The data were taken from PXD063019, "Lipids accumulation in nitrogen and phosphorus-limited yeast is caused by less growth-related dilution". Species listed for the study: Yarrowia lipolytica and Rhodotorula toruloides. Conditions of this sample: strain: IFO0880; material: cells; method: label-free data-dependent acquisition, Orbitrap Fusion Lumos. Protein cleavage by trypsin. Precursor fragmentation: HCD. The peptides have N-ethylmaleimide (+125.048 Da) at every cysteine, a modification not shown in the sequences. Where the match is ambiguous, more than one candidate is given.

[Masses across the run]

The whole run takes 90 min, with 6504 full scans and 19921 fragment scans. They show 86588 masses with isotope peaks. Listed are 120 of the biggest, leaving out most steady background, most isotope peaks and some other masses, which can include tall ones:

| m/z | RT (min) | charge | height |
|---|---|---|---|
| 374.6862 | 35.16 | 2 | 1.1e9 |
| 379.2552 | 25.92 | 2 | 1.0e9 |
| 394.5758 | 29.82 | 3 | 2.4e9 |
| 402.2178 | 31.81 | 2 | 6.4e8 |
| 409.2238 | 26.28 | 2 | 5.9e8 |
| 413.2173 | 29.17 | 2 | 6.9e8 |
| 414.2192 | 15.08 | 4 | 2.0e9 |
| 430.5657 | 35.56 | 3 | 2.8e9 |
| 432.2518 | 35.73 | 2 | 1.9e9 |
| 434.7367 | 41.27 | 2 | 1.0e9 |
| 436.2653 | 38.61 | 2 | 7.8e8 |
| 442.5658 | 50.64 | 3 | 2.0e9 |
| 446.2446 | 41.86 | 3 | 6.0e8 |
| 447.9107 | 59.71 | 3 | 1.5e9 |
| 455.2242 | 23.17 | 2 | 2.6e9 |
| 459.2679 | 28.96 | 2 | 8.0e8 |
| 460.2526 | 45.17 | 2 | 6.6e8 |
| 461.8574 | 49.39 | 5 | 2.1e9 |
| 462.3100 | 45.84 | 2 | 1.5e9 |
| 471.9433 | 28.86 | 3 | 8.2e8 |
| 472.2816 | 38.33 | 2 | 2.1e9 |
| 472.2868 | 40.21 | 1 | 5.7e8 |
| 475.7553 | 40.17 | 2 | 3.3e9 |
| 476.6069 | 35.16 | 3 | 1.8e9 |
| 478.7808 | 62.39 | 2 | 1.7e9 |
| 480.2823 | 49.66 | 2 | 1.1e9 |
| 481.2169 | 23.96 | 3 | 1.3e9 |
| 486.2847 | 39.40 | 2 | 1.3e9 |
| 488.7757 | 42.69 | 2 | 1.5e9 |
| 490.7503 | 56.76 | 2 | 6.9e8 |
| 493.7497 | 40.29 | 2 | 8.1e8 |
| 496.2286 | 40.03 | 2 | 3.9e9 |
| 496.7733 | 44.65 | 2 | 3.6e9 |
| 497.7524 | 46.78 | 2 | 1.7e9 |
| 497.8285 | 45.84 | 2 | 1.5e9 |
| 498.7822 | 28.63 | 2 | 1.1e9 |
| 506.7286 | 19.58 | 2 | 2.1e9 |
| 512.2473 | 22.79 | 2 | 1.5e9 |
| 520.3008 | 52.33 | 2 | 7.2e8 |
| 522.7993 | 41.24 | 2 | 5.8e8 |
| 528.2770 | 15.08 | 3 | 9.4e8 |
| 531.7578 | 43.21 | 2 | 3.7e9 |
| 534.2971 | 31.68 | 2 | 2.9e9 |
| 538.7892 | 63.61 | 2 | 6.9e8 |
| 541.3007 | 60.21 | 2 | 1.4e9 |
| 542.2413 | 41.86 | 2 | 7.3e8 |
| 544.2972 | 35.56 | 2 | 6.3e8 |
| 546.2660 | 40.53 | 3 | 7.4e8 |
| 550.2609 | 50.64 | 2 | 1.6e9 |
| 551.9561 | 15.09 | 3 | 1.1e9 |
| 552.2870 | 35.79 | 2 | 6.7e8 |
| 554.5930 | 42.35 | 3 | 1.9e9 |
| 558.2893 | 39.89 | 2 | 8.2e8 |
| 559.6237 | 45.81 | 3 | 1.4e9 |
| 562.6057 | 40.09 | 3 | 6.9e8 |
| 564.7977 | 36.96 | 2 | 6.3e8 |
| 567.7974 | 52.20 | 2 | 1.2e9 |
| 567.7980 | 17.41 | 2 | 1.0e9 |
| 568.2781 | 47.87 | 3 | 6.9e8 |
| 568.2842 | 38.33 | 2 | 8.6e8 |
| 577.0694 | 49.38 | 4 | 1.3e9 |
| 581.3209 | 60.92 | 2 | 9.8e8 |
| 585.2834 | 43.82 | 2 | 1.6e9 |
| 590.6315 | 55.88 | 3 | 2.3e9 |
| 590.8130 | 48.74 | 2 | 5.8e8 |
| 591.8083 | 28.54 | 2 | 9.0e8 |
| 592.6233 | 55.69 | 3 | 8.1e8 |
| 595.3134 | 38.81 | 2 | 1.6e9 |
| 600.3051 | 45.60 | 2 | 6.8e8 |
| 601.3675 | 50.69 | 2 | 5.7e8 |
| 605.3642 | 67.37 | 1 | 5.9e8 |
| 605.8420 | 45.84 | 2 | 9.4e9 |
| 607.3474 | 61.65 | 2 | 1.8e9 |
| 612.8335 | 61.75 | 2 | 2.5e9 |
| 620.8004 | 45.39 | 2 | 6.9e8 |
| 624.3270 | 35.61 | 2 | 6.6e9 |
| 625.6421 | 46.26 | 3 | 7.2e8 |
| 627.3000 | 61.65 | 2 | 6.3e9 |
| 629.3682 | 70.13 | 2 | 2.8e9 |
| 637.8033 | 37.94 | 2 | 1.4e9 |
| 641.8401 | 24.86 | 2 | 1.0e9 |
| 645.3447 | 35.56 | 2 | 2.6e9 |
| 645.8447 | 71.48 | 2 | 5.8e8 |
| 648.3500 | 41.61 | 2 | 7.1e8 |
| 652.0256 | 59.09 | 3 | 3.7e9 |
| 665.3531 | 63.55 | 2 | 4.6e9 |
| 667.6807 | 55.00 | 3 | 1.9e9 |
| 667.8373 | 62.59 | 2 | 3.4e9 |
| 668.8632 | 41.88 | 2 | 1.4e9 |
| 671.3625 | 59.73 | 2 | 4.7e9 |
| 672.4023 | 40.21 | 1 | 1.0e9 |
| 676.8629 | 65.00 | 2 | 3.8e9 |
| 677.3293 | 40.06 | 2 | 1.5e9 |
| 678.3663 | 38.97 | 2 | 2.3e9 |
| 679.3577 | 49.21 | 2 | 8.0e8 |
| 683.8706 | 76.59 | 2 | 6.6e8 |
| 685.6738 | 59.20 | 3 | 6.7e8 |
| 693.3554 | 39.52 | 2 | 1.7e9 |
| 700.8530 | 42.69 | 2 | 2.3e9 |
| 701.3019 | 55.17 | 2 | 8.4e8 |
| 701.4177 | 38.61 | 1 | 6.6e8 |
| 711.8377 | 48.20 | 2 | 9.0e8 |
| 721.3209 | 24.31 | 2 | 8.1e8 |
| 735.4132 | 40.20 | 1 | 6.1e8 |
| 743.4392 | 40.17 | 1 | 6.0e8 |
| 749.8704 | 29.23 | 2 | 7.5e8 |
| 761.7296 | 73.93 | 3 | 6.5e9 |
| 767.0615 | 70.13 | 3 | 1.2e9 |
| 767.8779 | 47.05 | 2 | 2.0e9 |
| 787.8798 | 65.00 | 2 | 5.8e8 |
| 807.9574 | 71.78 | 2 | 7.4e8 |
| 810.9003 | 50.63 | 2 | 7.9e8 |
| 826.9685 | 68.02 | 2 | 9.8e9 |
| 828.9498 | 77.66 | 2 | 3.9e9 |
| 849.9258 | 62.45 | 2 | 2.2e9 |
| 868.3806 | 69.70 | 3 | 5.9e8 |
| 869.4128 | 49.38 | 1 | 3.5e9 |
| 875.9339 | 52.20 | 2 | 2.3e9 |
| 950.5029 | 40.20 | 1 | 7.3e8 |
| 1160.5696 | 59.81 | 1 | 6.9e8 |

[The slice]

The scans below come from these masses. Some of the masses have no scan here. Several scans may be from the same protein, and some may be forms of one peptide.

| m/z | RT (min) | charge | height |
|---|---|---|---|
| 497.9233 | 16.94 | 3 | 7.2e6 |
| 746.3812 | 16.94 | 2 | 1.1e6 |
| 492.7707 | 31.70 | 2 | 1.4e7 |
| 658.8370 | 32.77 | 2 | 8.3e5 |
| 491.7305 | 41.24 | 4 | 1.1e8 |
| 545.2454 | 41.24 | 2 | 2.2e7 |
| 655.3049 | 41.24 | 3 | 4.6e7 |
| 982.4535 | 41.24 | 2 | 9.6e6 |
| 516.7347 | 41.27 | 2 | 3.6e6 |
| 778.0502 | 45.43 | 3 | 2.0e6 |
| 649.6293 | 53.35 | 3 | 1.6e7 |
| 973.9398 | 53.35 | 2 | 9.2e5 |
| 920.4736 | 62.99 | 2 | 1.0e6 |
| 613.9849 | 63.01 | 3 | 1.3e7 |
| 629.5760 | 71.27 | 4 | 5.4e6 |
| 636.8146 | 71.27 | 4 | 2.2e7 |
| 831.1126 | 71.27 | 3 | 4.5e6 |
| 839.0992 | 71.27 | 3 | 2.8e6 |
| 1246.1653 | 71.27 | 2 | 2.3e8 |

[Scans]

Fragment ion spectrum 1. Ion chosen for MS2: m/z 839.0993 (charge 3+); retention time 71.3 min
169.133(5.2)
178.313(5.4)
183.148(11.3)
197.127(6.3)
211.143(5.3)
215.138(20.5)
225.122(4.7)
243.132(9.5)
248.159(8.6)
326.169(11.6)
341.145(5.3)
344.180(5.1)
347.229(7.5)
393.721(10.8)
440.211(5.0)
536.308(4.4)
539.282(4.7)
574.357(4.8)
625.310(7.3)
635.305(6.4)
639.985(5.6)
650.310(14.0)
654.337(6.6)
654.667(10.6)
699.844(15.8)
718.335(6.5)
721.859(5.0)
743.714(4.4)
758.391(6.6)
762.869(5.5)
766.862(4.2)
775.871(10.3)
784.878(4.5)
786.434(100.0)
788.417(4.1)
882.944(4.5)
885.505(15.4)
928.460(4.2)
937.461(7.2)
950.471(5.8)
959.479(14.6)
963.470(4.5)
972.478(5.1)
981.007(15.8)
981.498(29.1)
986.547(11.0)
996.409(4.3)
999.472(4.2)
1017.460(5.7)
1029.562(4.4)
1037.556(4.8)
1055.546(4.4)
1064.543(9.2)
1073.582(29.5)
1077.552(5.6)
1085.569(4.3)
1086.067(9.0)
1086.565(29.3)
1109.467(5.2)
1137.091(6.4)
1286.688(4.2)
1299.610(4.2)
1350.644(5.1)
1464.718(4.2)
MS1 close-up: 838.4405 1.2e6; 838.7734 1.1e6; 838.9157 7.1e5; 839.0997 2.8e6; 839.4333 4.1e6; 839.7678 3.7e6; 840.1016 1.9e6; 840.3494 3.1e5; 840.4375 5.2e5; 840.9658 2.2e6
Peptide matches:
#1 EITPLPVSEAPAGGVSTVPDQVVTK and an aluminium ion in place of three protons (+23.958 Da), position not fixed by the fragments	tentative, 40%
Labelled peaks: internal PV-28 = 169.13, internal PL-28 = 183.15, internal PV = 197.13, internal PL = 211.14, a2 = 215.14, b2-18 = 225.12, b2 = 243.13, y2 = 248.16, b3-18 = 326.17, internal PDQ = 341.15, b3 = 344.18, y3 = 347.23, y7(2+) = 393.72, internal VPDQ = 440.21, b5-18 = 536.31, internal PDQVV = 539.28, y5 = 574.36, y23(3+) = 758.39, y7 = 786.43, y8 = 885.51, b9-18 = 972.48, y20(2+) = 981.50, y9 = 986.55, y10 = 1073.58, y22-18(2+) = 1077.55, y22(2+) = 1086.57, y23(2+) = 1137.09, y13 = 1286.69

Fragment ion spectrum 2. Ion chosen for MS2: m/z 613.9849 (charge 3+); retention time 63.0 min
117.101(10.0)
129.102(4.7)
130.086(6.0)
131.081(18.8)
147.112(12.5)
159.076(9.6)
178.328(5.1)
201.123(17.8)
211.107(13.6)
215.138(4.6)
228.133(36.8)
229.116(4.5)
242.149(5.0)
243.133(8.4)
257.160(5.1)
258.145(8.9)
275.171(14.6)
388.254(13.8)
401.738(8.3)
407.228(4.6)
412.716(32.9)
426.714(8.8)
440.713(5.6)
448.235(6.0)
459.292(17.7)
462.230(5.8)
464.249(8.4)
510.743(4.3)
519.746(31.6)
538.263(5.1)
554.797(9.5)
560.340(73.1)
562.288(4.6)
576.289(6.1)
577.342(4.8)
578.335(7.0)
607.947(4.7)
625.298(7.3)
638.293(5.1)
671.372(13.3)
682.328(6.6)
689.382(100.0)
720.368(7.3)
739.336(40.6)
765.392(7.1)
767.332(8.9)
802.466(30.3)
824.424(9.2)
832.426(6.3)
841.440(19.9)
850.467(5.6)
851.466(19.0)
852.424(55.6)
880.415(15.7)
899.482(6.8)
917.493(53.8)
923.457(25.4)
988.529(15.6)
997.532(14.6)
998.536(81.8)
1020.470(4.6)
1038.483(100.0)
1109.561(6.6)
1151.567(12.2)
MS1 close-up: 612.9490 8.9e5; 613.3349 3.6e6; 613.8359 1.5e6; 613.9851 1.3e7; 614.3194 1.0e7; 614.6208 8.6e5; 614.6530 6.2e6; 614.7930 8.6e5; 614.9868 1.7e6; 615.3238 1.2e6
Peptide matches:
#1 SAIEHSGGLADLETALQK	confident, 99%
Labelled peaks: y1-18 = 129.10, y1-17 = 130.09, a2 = 131.08, y1 = 147.11, b2 = 159.08, internal DL-28 = 201.12, internal IE-28 = 215.14, internal DL = 229.12, internal LQ = 242.15, internal IE = 243.13, y2-18 = 257.16, y2-17 = 258.15, y2 = 275.17, y3 = 388.25, y7(2+) = 401.74, b9(2+) = 426.71, y4 = 459.29, b10(2+) = 462.23, b11-18(2+) = 510.74, b11(2+) = 519.75, b5 = 538.26, y5 = 560.34, b12(2+) = 576.29, b6 = 625.30, y6-18 = 671.37, y6 = 689.38, b8 = 739.34, y7 = 802.47, a9 = 824.42, y16(2+) = 841.44, b9 = 852.42, y8-18 = 899.48, y8 = 917.49, b10 = 923.46, y9 = 988.53, b11-18 = 1020.47, b11 = 1038.48, b12 = 1151.57
Likely also present: VQFSSVLGPYK/2 at m/z 612.83, with b2 = 228.13, y3 = 407.23, y4 = 464.25, y8 = 850.47, y9 = 997.53

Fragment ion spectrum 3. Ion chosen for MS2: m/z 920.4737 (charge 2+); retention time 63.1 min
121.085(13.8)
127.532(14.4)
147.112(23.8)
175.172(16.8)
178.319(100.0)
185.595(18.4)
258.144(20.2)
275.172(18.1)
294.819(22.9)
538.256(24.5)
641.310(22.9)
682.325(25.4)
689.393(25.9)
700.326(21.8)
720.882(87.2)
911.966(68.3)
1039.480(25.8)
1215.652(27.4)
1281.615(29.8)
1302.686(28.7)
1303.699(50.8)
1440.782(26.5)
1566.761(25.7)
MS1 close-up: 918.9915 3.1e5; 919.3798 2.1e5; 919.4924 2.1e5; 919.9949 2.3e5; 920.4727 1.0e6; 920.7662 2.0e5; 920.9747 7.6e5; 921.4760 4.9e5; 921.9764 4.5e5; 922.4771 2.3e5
The same neutral mass as scan 2, at another charge and at about the same time. Shared peaks include that scan's b5, y1, y2 and y6.
Peptide matches:
#1 SAIEHSGGLADLETALQK	fairly confident, 90%
Labelled peaks: y1 = 147.11, y2-17 = 258.14, y2 = 275.17, b5 = 538.26, b7 = 682.33, y6 = 689.39, p-17(2+) = 911.97, y12 = 1215.65, y13 = 1302.69

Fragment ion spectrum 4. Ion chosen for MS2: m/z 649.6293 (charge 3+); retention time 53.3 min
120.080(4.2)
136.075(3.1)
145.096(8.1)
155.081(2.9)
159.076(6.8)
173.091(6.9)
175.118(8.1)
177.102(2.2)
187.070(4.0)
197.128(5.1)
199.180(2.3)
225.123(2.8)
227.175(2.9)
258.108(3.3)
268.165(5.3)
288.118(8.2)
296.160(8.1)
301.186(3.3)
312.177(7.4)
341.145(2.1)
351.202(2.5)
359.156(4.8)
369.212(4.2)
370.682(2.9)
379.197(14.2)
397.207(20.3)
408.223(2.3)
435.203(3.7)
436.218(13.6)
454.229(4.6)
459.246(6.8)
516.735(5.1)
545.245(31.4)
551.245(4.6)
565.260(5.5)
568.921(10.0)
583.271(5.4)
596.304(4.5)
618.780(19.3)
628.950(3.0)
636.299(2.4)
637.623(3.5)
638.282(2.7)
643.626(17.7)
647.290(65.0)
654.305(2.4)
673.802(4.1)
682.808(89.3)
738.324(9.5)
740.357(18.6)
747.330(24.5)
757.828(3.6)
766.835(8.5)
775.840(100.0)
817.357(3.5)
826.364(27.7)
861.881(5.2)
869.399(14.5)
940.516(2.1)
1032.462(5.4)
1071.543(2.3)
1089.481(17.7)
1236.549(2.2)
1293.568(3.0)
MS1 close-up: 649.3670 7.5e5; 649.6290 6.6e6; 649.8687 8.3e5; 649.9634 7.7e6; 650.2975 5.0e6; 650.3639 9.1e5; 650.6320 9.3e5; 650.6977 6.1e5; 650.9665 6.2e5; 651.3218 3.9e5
Peptide matches:
#1 [Gln->pyro-Glu]-QLATGEAGFGYEGSHFHR	confident, 99%
Labelled peaks: Imm-F = 120.08, Imm-Y = 136.08, internal AT-28 = 145.10, internal AT-18 = 155.08, internal TG = 159.08, internal AT = 173.09, y1 = 175.12, internal GE = 187.07, a2 = 197.13, b2 = 225.12, internal GEA = 258.11, a3 = 268.17, internal TGE = 288.12, b3 = 296.16, y2 = 312.18, internal ATGE = 359.16, a4 = 369.21, y6(2+) = 370.68, b4-18 = 379.20, b4 = 397.21, y7(2+) = 435.20, b5-18 = 436.22, b5 = 454.23, y3 = 459.25, y8(2+) = 516.74, y9(2+) = 545.25, y15(3+) = 551.25, b6-18 = 565.26, b6 = 583.27, y4 = 596.30, y10(2+) = 618.78, b7-18 = 636.30, y11-18(2+) = 638.28, p-18(3+) = 643.63, y11(2+) = 647.29, b7 = 654.31, y12-18(2+) = 673.80, y12(2+) = 682.81, y13-18(2+) = 738.32, y6 = 740.36, y13(2+) = 747.33, y14-18(2+) = 766.84, y14(2+) = 775.84, y15-18(2+) = 817.36, y15(2+) = 826.36, y16(2+) = 861.88, y7 = 869.40, y8 = 1032.46, y9 = 1089.48, y10 = 1236.55, y11 = 1293.57

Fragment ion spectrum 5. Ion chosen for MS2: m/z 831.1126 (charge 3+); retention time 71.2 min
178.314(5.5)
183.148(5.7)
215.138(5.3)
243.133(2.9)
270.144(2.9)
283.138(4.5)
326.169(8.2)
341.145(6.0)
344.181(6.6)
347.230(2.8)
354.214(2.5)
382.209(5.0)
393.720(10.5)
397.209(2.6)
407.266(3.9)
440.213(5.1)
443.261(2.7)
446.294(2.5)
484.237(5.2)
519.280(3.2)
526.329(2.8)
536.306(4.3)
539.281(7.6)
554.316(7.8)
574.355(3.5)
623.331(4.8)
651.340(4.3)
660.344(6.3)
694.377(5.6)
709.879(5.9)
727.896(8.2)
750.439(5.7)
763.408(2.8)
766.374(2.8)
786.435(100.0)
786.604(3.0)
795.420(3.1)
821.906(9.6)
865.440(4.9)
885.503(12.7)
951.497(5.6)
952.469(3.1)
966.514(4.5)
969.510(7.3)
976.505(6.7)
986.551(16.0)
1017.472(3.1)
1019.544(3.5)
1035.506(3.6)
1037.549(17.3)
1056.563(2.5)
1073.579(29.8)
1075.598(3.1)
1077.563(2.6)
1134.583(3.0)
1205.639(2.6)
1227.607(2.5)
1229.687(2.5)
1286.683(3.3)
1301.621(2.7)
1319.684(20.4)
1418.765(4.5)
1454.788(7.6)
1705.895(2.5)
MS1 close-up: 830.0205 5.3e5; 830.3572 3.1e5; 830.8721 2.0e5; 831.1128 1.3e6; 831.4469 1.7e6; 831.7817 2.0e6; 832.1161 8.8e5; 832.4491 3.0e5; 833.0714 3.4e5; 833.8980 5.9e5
Peptide matches:
#1 EITPLPVSEAPAGGVSTVPDQVVTK	confident, 99%
Labelled peaks: a2 = 215.14, b2 = 243.13, internal PAGG = 283.14, b3-18 = 326.17, internal PDQ = 341.15, b3 = 344.18, y3 = 347.23, internal PAGGV = 382.21, y7(2+) = 393.72, internal PLPV = 407.27, internal VPDQ = 440.21, y8(2+) = 443.26, y4 = 446.29, internal PVSEA = 484.24, b5-18 = 536.31, internal PDQVV = 539.28, b5 = 554.32, y5 = 574.36, y15(2+) = 727.90, b7 = 750.44, y16(2+) = 763.41, y7 = 786.44, y8 = 885.50, b9 = 966.51, y20(2+) = 969.51, y9 = 986.55, b10-18 = 1019.54, b10 = 1037.55, y10-17 = 1056.56, y10 = 1073.58, b12 = 1205.64, y12 = 1229.69, y13 = 1286.68, b14 = 1319.68, b15 = 1418.77, y15 = 1454.79, b18 = 1705.90

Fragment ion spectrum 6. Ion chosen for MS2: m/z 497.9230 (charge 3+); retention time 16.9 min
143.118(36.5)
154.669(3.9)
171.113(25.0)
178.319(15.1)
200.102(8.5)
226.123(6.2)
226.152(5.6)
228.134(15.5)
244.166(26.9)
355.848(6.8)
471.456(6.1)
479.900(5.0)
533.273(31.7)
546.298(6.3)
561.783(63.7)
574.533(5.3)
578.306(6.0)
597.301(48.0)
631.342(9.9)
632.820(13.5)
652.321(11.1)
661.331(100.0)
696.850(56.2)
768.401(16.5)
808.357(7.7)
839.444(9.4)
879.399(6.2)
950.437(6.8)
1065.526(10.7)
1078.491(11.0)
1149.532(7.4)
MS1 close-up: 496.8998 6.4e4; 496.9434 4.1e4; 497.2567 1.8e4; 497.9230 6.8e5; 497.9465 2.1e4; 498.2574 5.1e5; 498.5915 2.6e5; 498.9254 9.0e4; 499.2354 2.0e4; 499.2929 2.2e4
Peptide matches:
#1 VAGAAGPEAHSSAAAPK	confident, 99%
Labelled peaks: a2 = 143.12, b2 = 171.11, internal AGA = 200.10, b3 = 228.13, y2 = 244.17, y11(2+) = 533.27, y12(2+) = 561.78, y13(2+) = 597.30, y7 = 631.34, y14(2+) = 632.82, y15-18(2+) = 652.32, y15(2+) = 661.33, y16(2+) = 696.85, y8 = 768.40, y9 = 839.44, y11 = 1065.53

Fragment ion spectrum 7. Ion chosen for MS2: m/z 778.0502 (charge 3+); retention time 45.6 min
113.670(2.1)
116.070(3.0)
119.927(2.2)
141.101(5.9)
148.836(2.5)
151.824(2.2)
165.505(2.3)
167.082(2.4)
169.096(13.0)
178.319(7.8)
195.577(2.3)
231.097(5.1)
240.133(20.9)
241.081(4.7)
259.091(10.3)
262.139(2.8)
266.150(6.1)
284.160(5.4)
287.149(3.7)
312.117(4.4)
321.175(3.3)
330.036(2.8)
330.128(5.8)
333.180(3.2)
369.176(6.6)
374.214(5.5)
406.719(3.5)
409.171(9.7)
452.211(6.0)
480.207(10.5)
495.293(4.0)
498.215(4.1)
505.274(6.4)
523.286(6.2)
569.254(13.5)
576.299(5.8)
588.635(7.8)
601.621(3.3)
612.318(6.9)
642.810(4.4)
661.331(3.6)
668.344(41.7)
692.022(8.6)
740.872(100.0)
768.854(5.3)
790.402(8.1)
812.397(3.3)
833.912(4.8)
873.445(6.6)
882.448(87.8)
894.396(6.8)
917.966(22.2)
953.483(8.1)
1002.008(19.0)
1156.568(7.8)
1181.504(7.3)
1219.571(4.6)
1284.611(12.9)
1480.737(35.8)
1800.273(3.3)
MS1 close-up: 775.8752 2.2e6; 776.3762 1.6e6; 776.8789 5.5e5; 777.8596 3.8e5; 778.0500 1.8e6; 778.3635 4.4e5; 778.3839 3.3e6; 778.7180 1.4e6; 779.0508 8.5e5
Peptide matches:
#1 EEAPAAPSVPVGAGSEAHVTAAADK	confident, 99%
Labelled peaks: internal AP-28 = 141.10, internal AP = 169.10, a2 = 231.10, internal APA = 240.13, b2-18 = 241.08, b2 = 259.09, y2 = 262.14, internal PSV-18 = 266.15, internal PSV = 284.16, b3-18 = 312.12, b3 = 330.13, y3 = 333.18, internal EAPA = 369.18, y8(2+) = 406.72, b4-18 = 409.17, b5-18 = 480.21, b5 = 498.22, internal PAAPSV = 523.29, b6 = 569.25, y6 = 576.30, y14(2+) = 642.81, y22(3+) = 668.34, y23(3+) = 692.02, y16(2+) = 740.87, y17(2+) = 790.40, y18(2+) = 833.91, y19-18(2+) = 873.45, y19(2+) = 882.45, y20(2+) = 917.97, y21(2+) = 953.48, y22(2+) = 1002.01, y12 = 1156.57, y14 = 1284.61, y16 = 1480.74

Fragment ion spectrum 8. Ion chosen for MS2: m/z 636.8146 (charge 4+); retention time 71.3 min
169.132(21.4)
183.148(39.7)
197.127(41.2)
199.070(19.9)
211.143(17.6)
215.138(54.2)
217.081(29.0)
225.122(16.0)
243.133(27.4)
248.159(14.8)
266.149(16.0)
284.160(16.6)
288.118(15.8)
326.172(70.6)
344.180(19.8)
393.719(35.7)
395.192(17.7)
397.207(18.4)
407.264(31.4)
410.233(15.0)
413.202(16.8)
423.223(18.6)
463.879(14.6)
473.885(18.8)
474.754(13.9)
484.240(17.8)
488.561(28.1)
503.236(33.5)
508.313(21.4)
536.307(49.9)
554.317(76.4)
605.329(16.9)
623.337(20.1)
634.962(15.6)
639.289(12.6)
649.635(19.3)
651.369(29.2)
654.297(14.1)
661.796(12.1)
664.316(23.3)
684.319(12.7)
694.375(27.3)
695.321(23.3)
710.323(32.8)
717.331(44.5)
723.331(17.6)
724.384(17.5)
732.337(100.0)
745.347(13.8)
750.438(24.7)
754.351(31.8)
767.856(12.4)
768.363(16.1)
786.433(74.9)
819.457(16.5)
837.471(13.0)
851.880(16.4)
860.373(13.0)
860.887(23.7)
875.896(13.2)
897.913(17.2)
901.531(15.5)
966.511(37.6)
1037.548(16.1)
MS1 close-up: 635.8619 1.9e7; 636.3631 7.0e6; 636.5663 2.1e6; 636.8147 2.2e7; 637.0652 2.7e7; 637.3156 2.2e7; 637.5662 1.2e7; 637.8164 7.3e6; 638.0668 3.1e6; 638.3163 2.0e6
Peptide matches: not identified

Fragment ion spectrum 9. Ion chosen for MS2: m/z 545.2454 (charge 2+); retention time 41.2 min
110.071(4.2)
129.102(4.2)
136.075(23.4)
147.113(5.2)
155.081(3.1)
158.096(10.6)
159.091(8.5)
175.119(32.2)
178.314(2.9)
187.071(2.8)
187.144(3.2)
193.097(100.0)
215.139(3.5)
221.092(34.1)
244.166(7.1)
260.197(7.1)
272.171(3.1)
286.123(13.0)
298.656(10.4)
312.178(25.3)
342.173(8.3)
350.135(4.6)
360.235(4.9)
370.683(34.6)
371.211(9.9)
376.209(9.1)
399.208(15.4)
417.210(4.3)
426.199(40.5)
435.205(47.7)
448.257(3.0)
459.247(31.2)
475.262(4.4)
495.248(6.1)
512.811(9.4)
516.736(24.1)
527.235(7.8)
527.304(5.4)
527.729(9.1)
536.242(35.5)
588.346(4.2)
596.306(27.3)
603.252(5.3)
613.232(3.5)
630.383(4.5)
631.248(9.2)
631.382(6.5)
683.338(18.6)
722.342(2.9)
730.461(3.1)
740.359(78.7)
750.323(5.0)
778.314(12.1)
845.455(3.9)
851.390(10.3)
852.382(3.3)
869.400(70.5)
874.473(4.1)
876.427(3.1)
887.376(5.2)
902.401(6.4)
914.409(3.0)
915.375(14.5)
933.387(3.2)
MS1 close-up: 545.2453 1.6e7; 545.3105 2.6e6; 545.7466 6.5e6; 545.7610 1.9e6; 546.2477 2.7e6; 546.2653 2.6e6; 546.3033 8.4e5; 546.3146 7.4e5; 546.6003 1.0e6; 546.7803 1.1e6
Compared with scan 4, the neutral mass is about 857.39 Da lighter. Recurring here: scan 4's y2, y3, y4, y6, y6(2+), y7, y7(2+) and y8(2+).
Peptide matches:
#1 GYEGSHFHR	confident, 99%
Labelled peaks: Imm-H = 110.07, Imm-Y = 136.08, y1 = 175.12, internal EG = 187.07, a2 = 193.10, b2 = 221.09, y4(2+) = 298.66, y2 = 312.18, y5(2+) = 342.17, b3 = 350.14, y6(2+) = 370.68, y7-18(2+) = 426.20, y7(2+) = 435.21, y3 = 459.25, y8(2+) = 516.74, p-18(2+) = 536.24, y4 = 596.31, a6 = 603.25, b6-18 = 613.23, b6 = 631.25, y5 = 683.34, y6-18 = 722.34, y6 = 740.36, a7 = 750.32, b7 = 778.31, y7-18 = 851.39, y7-17 = 852.38, y7 = 869.40, a8 = 887.38, b8 = 915.38

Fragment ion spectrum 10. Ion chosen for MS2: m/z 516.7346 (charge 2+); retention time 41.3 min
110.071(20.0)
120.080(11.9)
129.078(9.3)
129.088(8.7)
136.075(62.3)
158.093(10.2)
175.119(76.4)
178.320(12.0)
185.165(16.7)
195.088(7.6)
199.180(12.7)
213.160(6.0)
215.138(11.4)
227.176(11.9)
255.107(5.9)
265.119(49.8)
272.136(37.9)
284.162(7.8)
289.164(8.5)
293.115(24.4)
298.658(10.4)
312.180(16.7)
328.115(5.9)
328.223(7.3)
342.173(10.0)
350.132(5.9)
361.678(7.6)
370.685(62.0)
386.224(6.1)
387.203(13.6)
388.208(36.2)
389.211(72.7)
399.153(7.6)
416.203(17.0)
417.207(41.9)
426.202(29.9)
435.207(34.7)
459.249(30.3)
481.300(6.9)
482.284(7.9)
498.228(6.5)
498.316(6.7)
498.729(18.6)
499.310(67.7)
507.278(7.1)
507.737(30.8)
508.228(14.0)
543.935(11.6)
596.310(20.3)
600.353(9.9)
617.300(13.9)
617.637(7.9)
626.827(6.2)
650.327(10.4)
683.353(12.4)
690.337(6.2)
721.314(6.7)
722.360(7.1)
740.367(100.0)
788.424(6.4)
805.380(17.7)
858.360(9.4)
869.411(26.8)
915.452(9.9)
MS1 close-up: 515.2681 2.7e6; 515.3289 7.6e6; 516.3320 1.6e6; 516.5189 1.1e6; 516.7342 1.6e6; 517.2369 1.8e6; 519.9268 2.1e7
Compared with scan 9, the neutral mass is about 57.02 Da lighter. The two peak together, so the shorter may have broken off the longer in the ion source. The peaks in common include scan 9's y3, y4, y4(2+), y5(2+), y6, y6(2+), y7 and y7(2+). Moved by the same mass: scan 9's b3 to 293.12 (b2 here), b8 to 858.36 (b7 here).
Peptide matches:
#1 YEGSHFHR	confident, 99%
Labelled peaks: Imm-H = 110.07, Imm-F = 120.08, Imm-Y = 136.08, y1-17 = 158.09, y1 = 175.12, a2 = 265.12, b2 = 293.12, y4(2+) = 298.66, y2 = 312.18, y5(2+) = 342.17, b3 = 350.13, y6-18(2+) = 361.68, y6(2+) = 370.69, y7-18(2+) = 426.20, y7(2+) = 435.21, y3 = 459.25, p-18(2+) = 507.74, p-17(2+) = 508.23, y4 = 596.31, y6-18 = 722.36, y6 = 740.37, b7 = 858.36, y7 = 869.41

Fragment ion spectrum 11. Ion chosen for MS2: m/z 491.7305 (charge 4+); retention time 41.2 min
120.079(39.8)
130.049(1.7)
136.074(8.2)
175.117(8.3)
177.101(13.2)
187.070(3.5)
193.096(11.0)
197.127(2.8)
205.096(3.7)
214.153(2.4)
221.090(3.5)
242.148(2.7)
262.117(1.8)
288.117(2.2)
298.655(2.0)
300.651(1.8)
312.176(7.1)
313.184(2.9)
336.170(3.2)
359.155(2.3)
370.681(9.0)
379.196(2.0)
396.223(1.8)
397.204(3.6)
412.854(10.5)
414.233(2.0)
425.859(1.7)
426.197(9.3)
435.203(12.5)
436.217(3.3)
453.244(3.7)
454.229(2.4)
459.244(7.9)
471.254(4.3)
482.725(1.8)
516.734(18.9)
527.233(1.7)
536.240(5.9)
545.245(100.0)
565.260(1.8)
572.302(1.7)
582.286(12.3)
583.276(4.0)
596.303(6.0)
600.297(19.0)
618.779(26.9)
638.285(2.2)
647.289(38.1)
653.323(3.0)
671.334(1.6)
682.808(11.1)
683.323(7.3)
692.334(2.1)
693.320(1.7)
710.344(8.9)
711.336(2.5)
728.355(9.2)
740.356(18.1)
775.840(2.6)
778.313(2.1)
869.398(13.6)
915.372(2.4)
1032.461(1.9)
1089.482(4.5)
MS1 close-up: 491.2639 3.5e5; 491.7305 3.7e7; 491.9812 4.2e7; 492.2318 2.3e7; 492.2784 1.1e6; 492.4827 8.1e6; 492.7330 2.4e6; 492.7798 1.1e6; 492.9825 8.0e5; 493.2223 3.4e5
Compared with scan 4, the neutral mass is about 17.03 Da heavier. Shared peaks include scan 4's y8, y8(2+), y9, y9(2+), y10(2+), y11(2+), y12(2+) and y14(2+). Moved by the same mass: that scan's b2 to 242.15, b3 to 313.18, b4 to 414.23, b5 to 471.25, b6 to 600.30.
Peptide matches:
#1 QLATGEAGFGYEGSHFHR	confident, 99%
Labelled peaks: Imm-F = 120.08, Imm-Y = 136.07, y1 = 175.12, internal GF-28 = 177.10, internal GE = 187.07, internal GY-28 = 193.10, internal GF = 205.10, a2 = 214.15, internal GY = 221.09, b2 = 242.15, internal GFG = 262.12, internal TGE = 288.12, y4(2+) = 298.66, y2 = 312.18, b3 = 313.18, internal ATGE = 359.16, y6(2+) = 370.68, b4-18 = 396.22, b4-17 = 397.20, y10(3+) = 412.85, b4 = 414.23, y7-18(2+) = 426.20, y7(2+) = 435.20, b5-18 = 453.24, b5-17 = 454.23, y3 = 459.24, b5 = 471.25, y8(2+) = 516.73, y9-18(2+) = 536.24, y9(2+) = 545.25, a6 = 572.30, b6-18 = 582.29, b6-17 = 583.28, y4 = 596.30, b6 = 600.30, y10(2+) = 618.78, y11-18(2+) = 638.29, y11(2+) = 647.29, b7-18 = 653.32, b7 = 671.33, y12(2+) = 682.81, b8-18 = 710.34, b8 = 728.36, y6 = 740.36, y14(2+) = 775.84, y7 = 869.40, y8 = 1032.46, y9 = 1089.48

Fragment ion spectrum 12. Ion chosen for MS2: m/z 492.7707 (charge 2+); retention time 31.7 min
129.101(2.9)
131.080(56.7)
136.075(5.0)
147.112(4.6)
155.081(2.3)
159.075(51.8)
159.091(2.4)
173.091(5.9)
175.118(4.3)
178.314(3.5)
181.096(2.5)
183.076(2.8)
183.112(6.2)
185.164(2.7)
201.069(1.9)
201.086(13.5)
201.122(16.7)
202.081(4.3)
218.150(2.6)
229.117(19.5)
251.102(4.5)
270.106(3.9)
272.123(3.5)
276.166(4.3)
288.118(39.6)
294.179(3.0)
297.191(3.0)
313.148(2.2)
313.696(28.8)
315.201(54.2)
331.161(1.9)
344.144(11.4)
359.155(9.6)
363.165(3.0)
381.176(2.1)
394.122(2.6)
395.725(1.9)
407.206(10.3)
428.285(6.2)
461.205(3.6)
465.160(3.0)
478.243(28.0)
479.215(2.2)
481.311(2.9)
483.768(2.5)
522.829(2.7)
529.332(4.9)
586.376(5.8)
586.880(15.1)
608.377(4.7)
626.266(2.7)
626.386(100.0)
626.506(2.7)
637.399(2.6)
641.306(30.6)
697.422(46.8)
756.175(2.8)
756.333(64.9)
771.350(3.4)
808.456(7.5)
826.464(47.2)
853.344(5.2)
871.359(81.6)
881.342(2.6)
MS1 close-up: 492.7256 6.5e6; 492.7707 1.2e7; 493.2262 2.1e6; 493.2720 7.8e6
Peptide matches:
#1 SAEAPTLPAK	confident, 99%
Labelled peaks: y1-18 = 129.10, a2 = 131.08, y1 = 147.11, b2 = 159.08, internal AE-28 = 173.09, internal AE-18 = 183.08, internal AE = 201.09, y2-17 = 201.12, y2 = 218.15, b3-18 = 270.11, internal AEA = 272.12, b3 = 288.12, y3-18 = 297.19, y6(2+) = 313.70, y3 = 315.20, a4 = 331.16, b4 = 359.16, y4 = 428.29, p-18(2+) = 483.77, y5 = 529.33, y6-18 = 608.38, y6 = 626.39, y7 = 697.42, y8-18 = 808.46, y8 = 826.46

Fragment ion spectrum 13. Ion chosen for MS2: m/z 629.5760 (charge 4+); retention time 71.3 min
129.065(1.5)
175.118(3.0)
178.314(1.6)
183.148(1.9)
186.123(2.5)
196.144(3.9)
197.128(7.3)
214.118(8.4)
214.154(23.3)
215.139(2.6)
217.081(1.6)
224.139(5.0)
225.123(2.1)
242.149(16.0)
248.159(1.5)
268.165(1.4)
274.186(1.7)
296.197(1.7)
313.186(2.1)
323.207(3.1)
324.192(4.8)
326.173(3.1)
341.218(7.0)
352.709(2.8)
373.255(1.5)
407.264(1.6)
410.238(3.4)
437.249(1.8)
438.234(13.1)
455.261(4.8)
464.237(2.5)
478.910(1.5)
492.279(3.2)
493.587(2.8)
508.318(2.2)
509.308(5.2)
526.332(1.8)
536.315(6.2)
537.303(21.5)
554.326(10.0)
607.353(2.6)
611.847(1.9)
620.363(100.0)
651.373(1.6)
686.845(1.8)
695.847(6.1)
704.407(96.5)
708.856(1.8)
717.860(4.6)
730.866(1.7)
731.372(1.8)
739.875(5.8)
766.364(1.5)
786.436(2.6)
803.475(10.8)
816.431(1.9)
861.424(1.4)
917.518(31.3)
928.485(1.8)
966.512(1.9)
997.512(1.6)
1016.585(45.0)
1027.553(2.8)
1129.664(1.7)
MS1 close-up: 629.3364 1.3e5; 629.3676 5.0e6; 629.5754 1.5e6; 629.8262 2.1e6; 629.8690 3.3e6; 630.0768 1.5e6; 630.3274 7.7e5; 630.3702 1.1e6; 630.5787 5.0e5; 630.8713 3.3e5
Peptide matches: no confident match

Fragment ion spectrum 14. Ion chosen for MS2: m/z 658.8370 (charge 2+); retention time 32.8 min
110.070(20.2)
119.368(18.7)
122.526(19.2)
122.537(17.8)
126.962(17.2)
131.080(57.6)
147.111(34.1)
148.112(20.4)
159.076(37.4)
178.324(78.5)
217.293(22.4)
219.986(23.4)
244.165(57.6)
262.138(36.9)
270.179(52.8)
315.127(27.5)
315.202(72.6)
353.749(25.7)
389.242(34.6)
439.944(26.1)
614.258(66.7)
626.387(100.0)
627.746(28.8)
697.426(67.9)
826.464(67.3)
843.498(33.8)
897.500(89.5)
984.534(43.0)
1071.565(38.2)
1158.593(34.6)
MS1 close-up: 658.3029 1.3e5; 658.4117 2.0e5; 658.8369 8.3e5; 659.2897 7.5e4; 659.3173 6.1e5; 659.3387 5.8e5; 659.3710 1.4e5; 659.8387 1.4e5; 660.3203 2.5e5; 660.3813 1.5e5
Compared with scan 12, the neutral mass is about 332.13 Da heavier. Recurring here: scan 12's b2, y1, y3, y6, y7 and y8.
Peptide matches:
#1 SASSSAEAPTLPAK	confident, 99%
Labelled peaks: a2 = 131.08, y1 = 147.11, b2 = 159.08, b4-18 = 315.13, y3 = 315.20, y6 = 626.39, y7 = 697.43, y8 = 826.46, y9 = 897.50, y10 = 984.53, y11 = 1071.57, y12 = 1158.59

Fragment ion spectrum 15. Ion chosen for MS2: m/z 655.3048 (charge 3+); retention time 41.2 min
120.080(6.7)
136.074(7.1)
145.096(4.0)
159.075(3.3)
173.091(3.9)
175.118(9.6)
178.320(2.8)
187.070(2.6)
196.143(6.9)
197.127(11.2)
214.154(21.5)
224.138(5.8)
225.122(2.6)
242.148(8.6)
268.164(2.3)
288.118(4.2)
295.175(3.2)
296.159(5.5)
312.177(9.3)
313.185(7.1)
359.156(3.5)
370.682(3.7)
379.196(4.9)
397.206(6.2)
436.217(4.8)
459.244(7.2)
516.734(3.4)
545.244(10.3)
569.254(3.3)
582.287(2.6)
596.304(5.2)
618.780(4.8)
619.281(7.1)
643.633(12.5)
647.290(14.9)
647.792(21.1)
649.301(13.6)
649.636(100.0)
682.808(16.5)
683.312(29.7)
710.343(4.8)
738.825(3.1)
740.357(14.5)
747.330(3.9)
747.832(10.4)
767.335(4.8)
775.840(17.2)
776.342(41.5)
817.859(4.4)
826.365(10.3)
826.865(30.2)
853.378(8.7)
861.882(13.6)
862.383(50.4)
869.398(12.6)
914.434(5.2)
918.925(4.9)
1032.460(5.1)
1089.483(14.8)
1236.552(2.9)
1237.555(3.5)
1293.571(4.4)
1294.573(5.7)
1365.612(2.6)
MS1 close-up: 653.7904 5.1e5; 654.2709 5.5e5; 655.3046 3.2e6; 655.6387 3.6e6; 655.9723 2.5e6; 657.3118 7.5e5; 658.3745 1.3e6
Same neutral mass as scan 11, at another charge and at about the same time. Recurring here: that scan's y8, y8(2+), y9, y9(2+), y10(2+), y11(2+), y12(2+) and y14(2+).
Peptide matches:
#1 QLATGEAGFGYEGSHFHR	confident, 99%
Labelled peaks: Imm-F = 120.08, Imm-Y = 136.07, internal AT-28 = 145.10, internal TG = 159.08, internal AT = 173.09, y1 = 175.12, internal GE = 187.07, a2 = 214.15, b2-18 = 224.14, b2-17 = 225.12, b2 = 242.15, internal TGE = 288.12, b3-18 = 295.18, b3-17 = 296.16, y2 = 312.18, b3 = 313.19, internal ATGE = 359.16, y6(2+) = 370.68, b4-17 = 397.21, y3 = 459.24, y8(2+) = 516.73, y9(2+) = 545.24, b6-18 = 582.29, y4 = 596.30, y10(2+) = 618.78, y10(2+)+i = 619.28, y11(2+) = 647.29, y11(2+)+i = 647.79, p-18(3+) = 649.30, y12(2+) = 682.81, b8-18 = 710.34, y6 = 740.36, y13(2+) = 747.33, y14(2+) = 775.84, b16-18(2+) = 817.86, y15(2+) = 826.37, b16(2+) = 826.87, y16(2+) = 861.88, y7 = 869.40, b10-18 = 914.43, y8 = 1032.46, y9 = 1089.48, y10 = 1236.55, y10+i = 1237.56, y11 = 1293.57, y11+i = 1294.57

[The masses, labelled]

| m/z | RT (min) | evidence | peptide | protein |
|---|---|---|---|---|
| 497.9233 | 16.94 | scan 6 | VAGAAGPEAHSSAAAPK | FGENESH: predicted gene_6.421 protein (A0A0K3CFA6) |
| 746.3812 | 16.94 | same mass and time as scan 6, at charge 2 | VAGAAGPEAHSSAAAPK | FGENESH: predicted gene_6.421 protein (A0A0K3CFA6) |
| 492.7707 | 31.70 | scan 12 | SAEAPTLPAK | FGENESH: predicted gene_6.421 protein (A0A0K3CFA6) |
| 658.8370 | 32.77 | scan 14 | SASSSAEAPTLPAK | FGENESH: predicted gene_6.421 protein (A0A0K3CFA6) |
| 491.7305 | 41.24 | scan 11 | QLATGEAGFGYEGSHFHR | Peptidyl-prolyl cis-trans isomerase (A0A0K3C6R4) |
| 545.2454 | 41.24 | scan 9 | GYEGSHFHR | Peptidyl-prolyl cis-trans isomerase (A0A0K3C6R4) |
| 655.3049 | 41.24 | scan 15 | QLATGEAGFGYEGSHFHR | Peptidyl-prolyl cis-trans isomerase (A0A0K3C6R4) |
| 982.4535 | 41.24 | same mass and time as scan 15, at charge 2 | QLATGEAGFGYEGSHFHR | Peptidyl-prolyl cis-trans isomerase (A0A0K3C6R4) |
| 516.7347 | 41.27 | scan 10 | YEGSHFHR | Peptidyl-prolyl cis-trans isomerase (A0A0K3C6R4) |
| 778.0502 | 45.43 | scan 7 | EEAPAAPSVPVGAGSEAHVTAAADK | FGENESH: predicted gene_6.421 protein (A0A0K3CFA6) |
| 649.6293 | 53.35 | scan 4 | [Gln->pyro-Glu]-QLATGEAGFGYEGSHFHR | Peptidyl-prolyl cis-trans isomerase (A0A0K3C6R4) |
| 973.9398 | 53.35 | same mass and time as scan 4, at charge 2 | [Gln->pyro-Glu]-QLATGEAGFGYEGSHFHR | Peptidyl-prolyl cis-trans isomerase (A0A0K3C6R4) |
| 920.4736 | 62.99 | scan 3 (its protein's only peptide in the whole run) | SAIEHSGGLADLETALQK | BY PROTMAP: gi|647397490|emb|CDR40527.1| RHTO0S05e04566g1_1 [Rhodosporidium toruloides] (A0A0K3CK21) (rests on one peptide) |
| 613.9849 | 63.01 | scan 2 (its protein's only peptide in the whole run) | SAIEHSGGLADLETALQK | BY PROTMAP: gi|647397490|emb|CDR40527.1| RHTO0S05e04566g1_1 [Rhodosporidium toruloides] (A0A0K3CK21) (rests on one peptide) |
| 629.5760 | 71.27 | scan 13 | unknown | - |
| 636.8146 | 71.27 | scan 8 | unknown | - |
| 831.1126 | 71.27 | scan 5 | EITPLPVSEAPAGGVSTVPDQVVTK | FGENESH: predicted gene_6.421 protein (A0A0K3CFA6) |
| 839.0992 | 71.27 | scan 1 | EITPLPVSEAPAGGVSTVPDQVVTK with an aluminium ion in place of three protons (+23.958 Da) (unlocalised) (only a guess) | FGENESH: predicted gene_6.421 protein (A0A0K3CFA6), if the peptide is right |
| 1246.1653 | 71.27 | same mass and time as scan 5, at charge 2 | EITPLPVSEAPAGGVSTVPDQVVTK | FGENESH: predicted gene_6.421 protein (A0A0K3CFA6) |

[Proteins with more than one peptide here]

- Scans 4, 9, 10, 11 and 15: 3 peptides of Peptidyl-prolyl cis-trans isomerase (FGENESH: predicted gene_1.394, A0A0K3C6R4). These scans cover residues 71-88 of its 217 residues.
- Scans 5, 6, 7, 12 and 14: 5 peptides of FGENESH: predicted gene_6.421 protein (FGENESH: predicted gene_6.421, A0A0K3CFA6). These scans cover residues 452-468, 479-503, 649-673 and 707-720 of its 910 residues. Scan 1 may belong here too.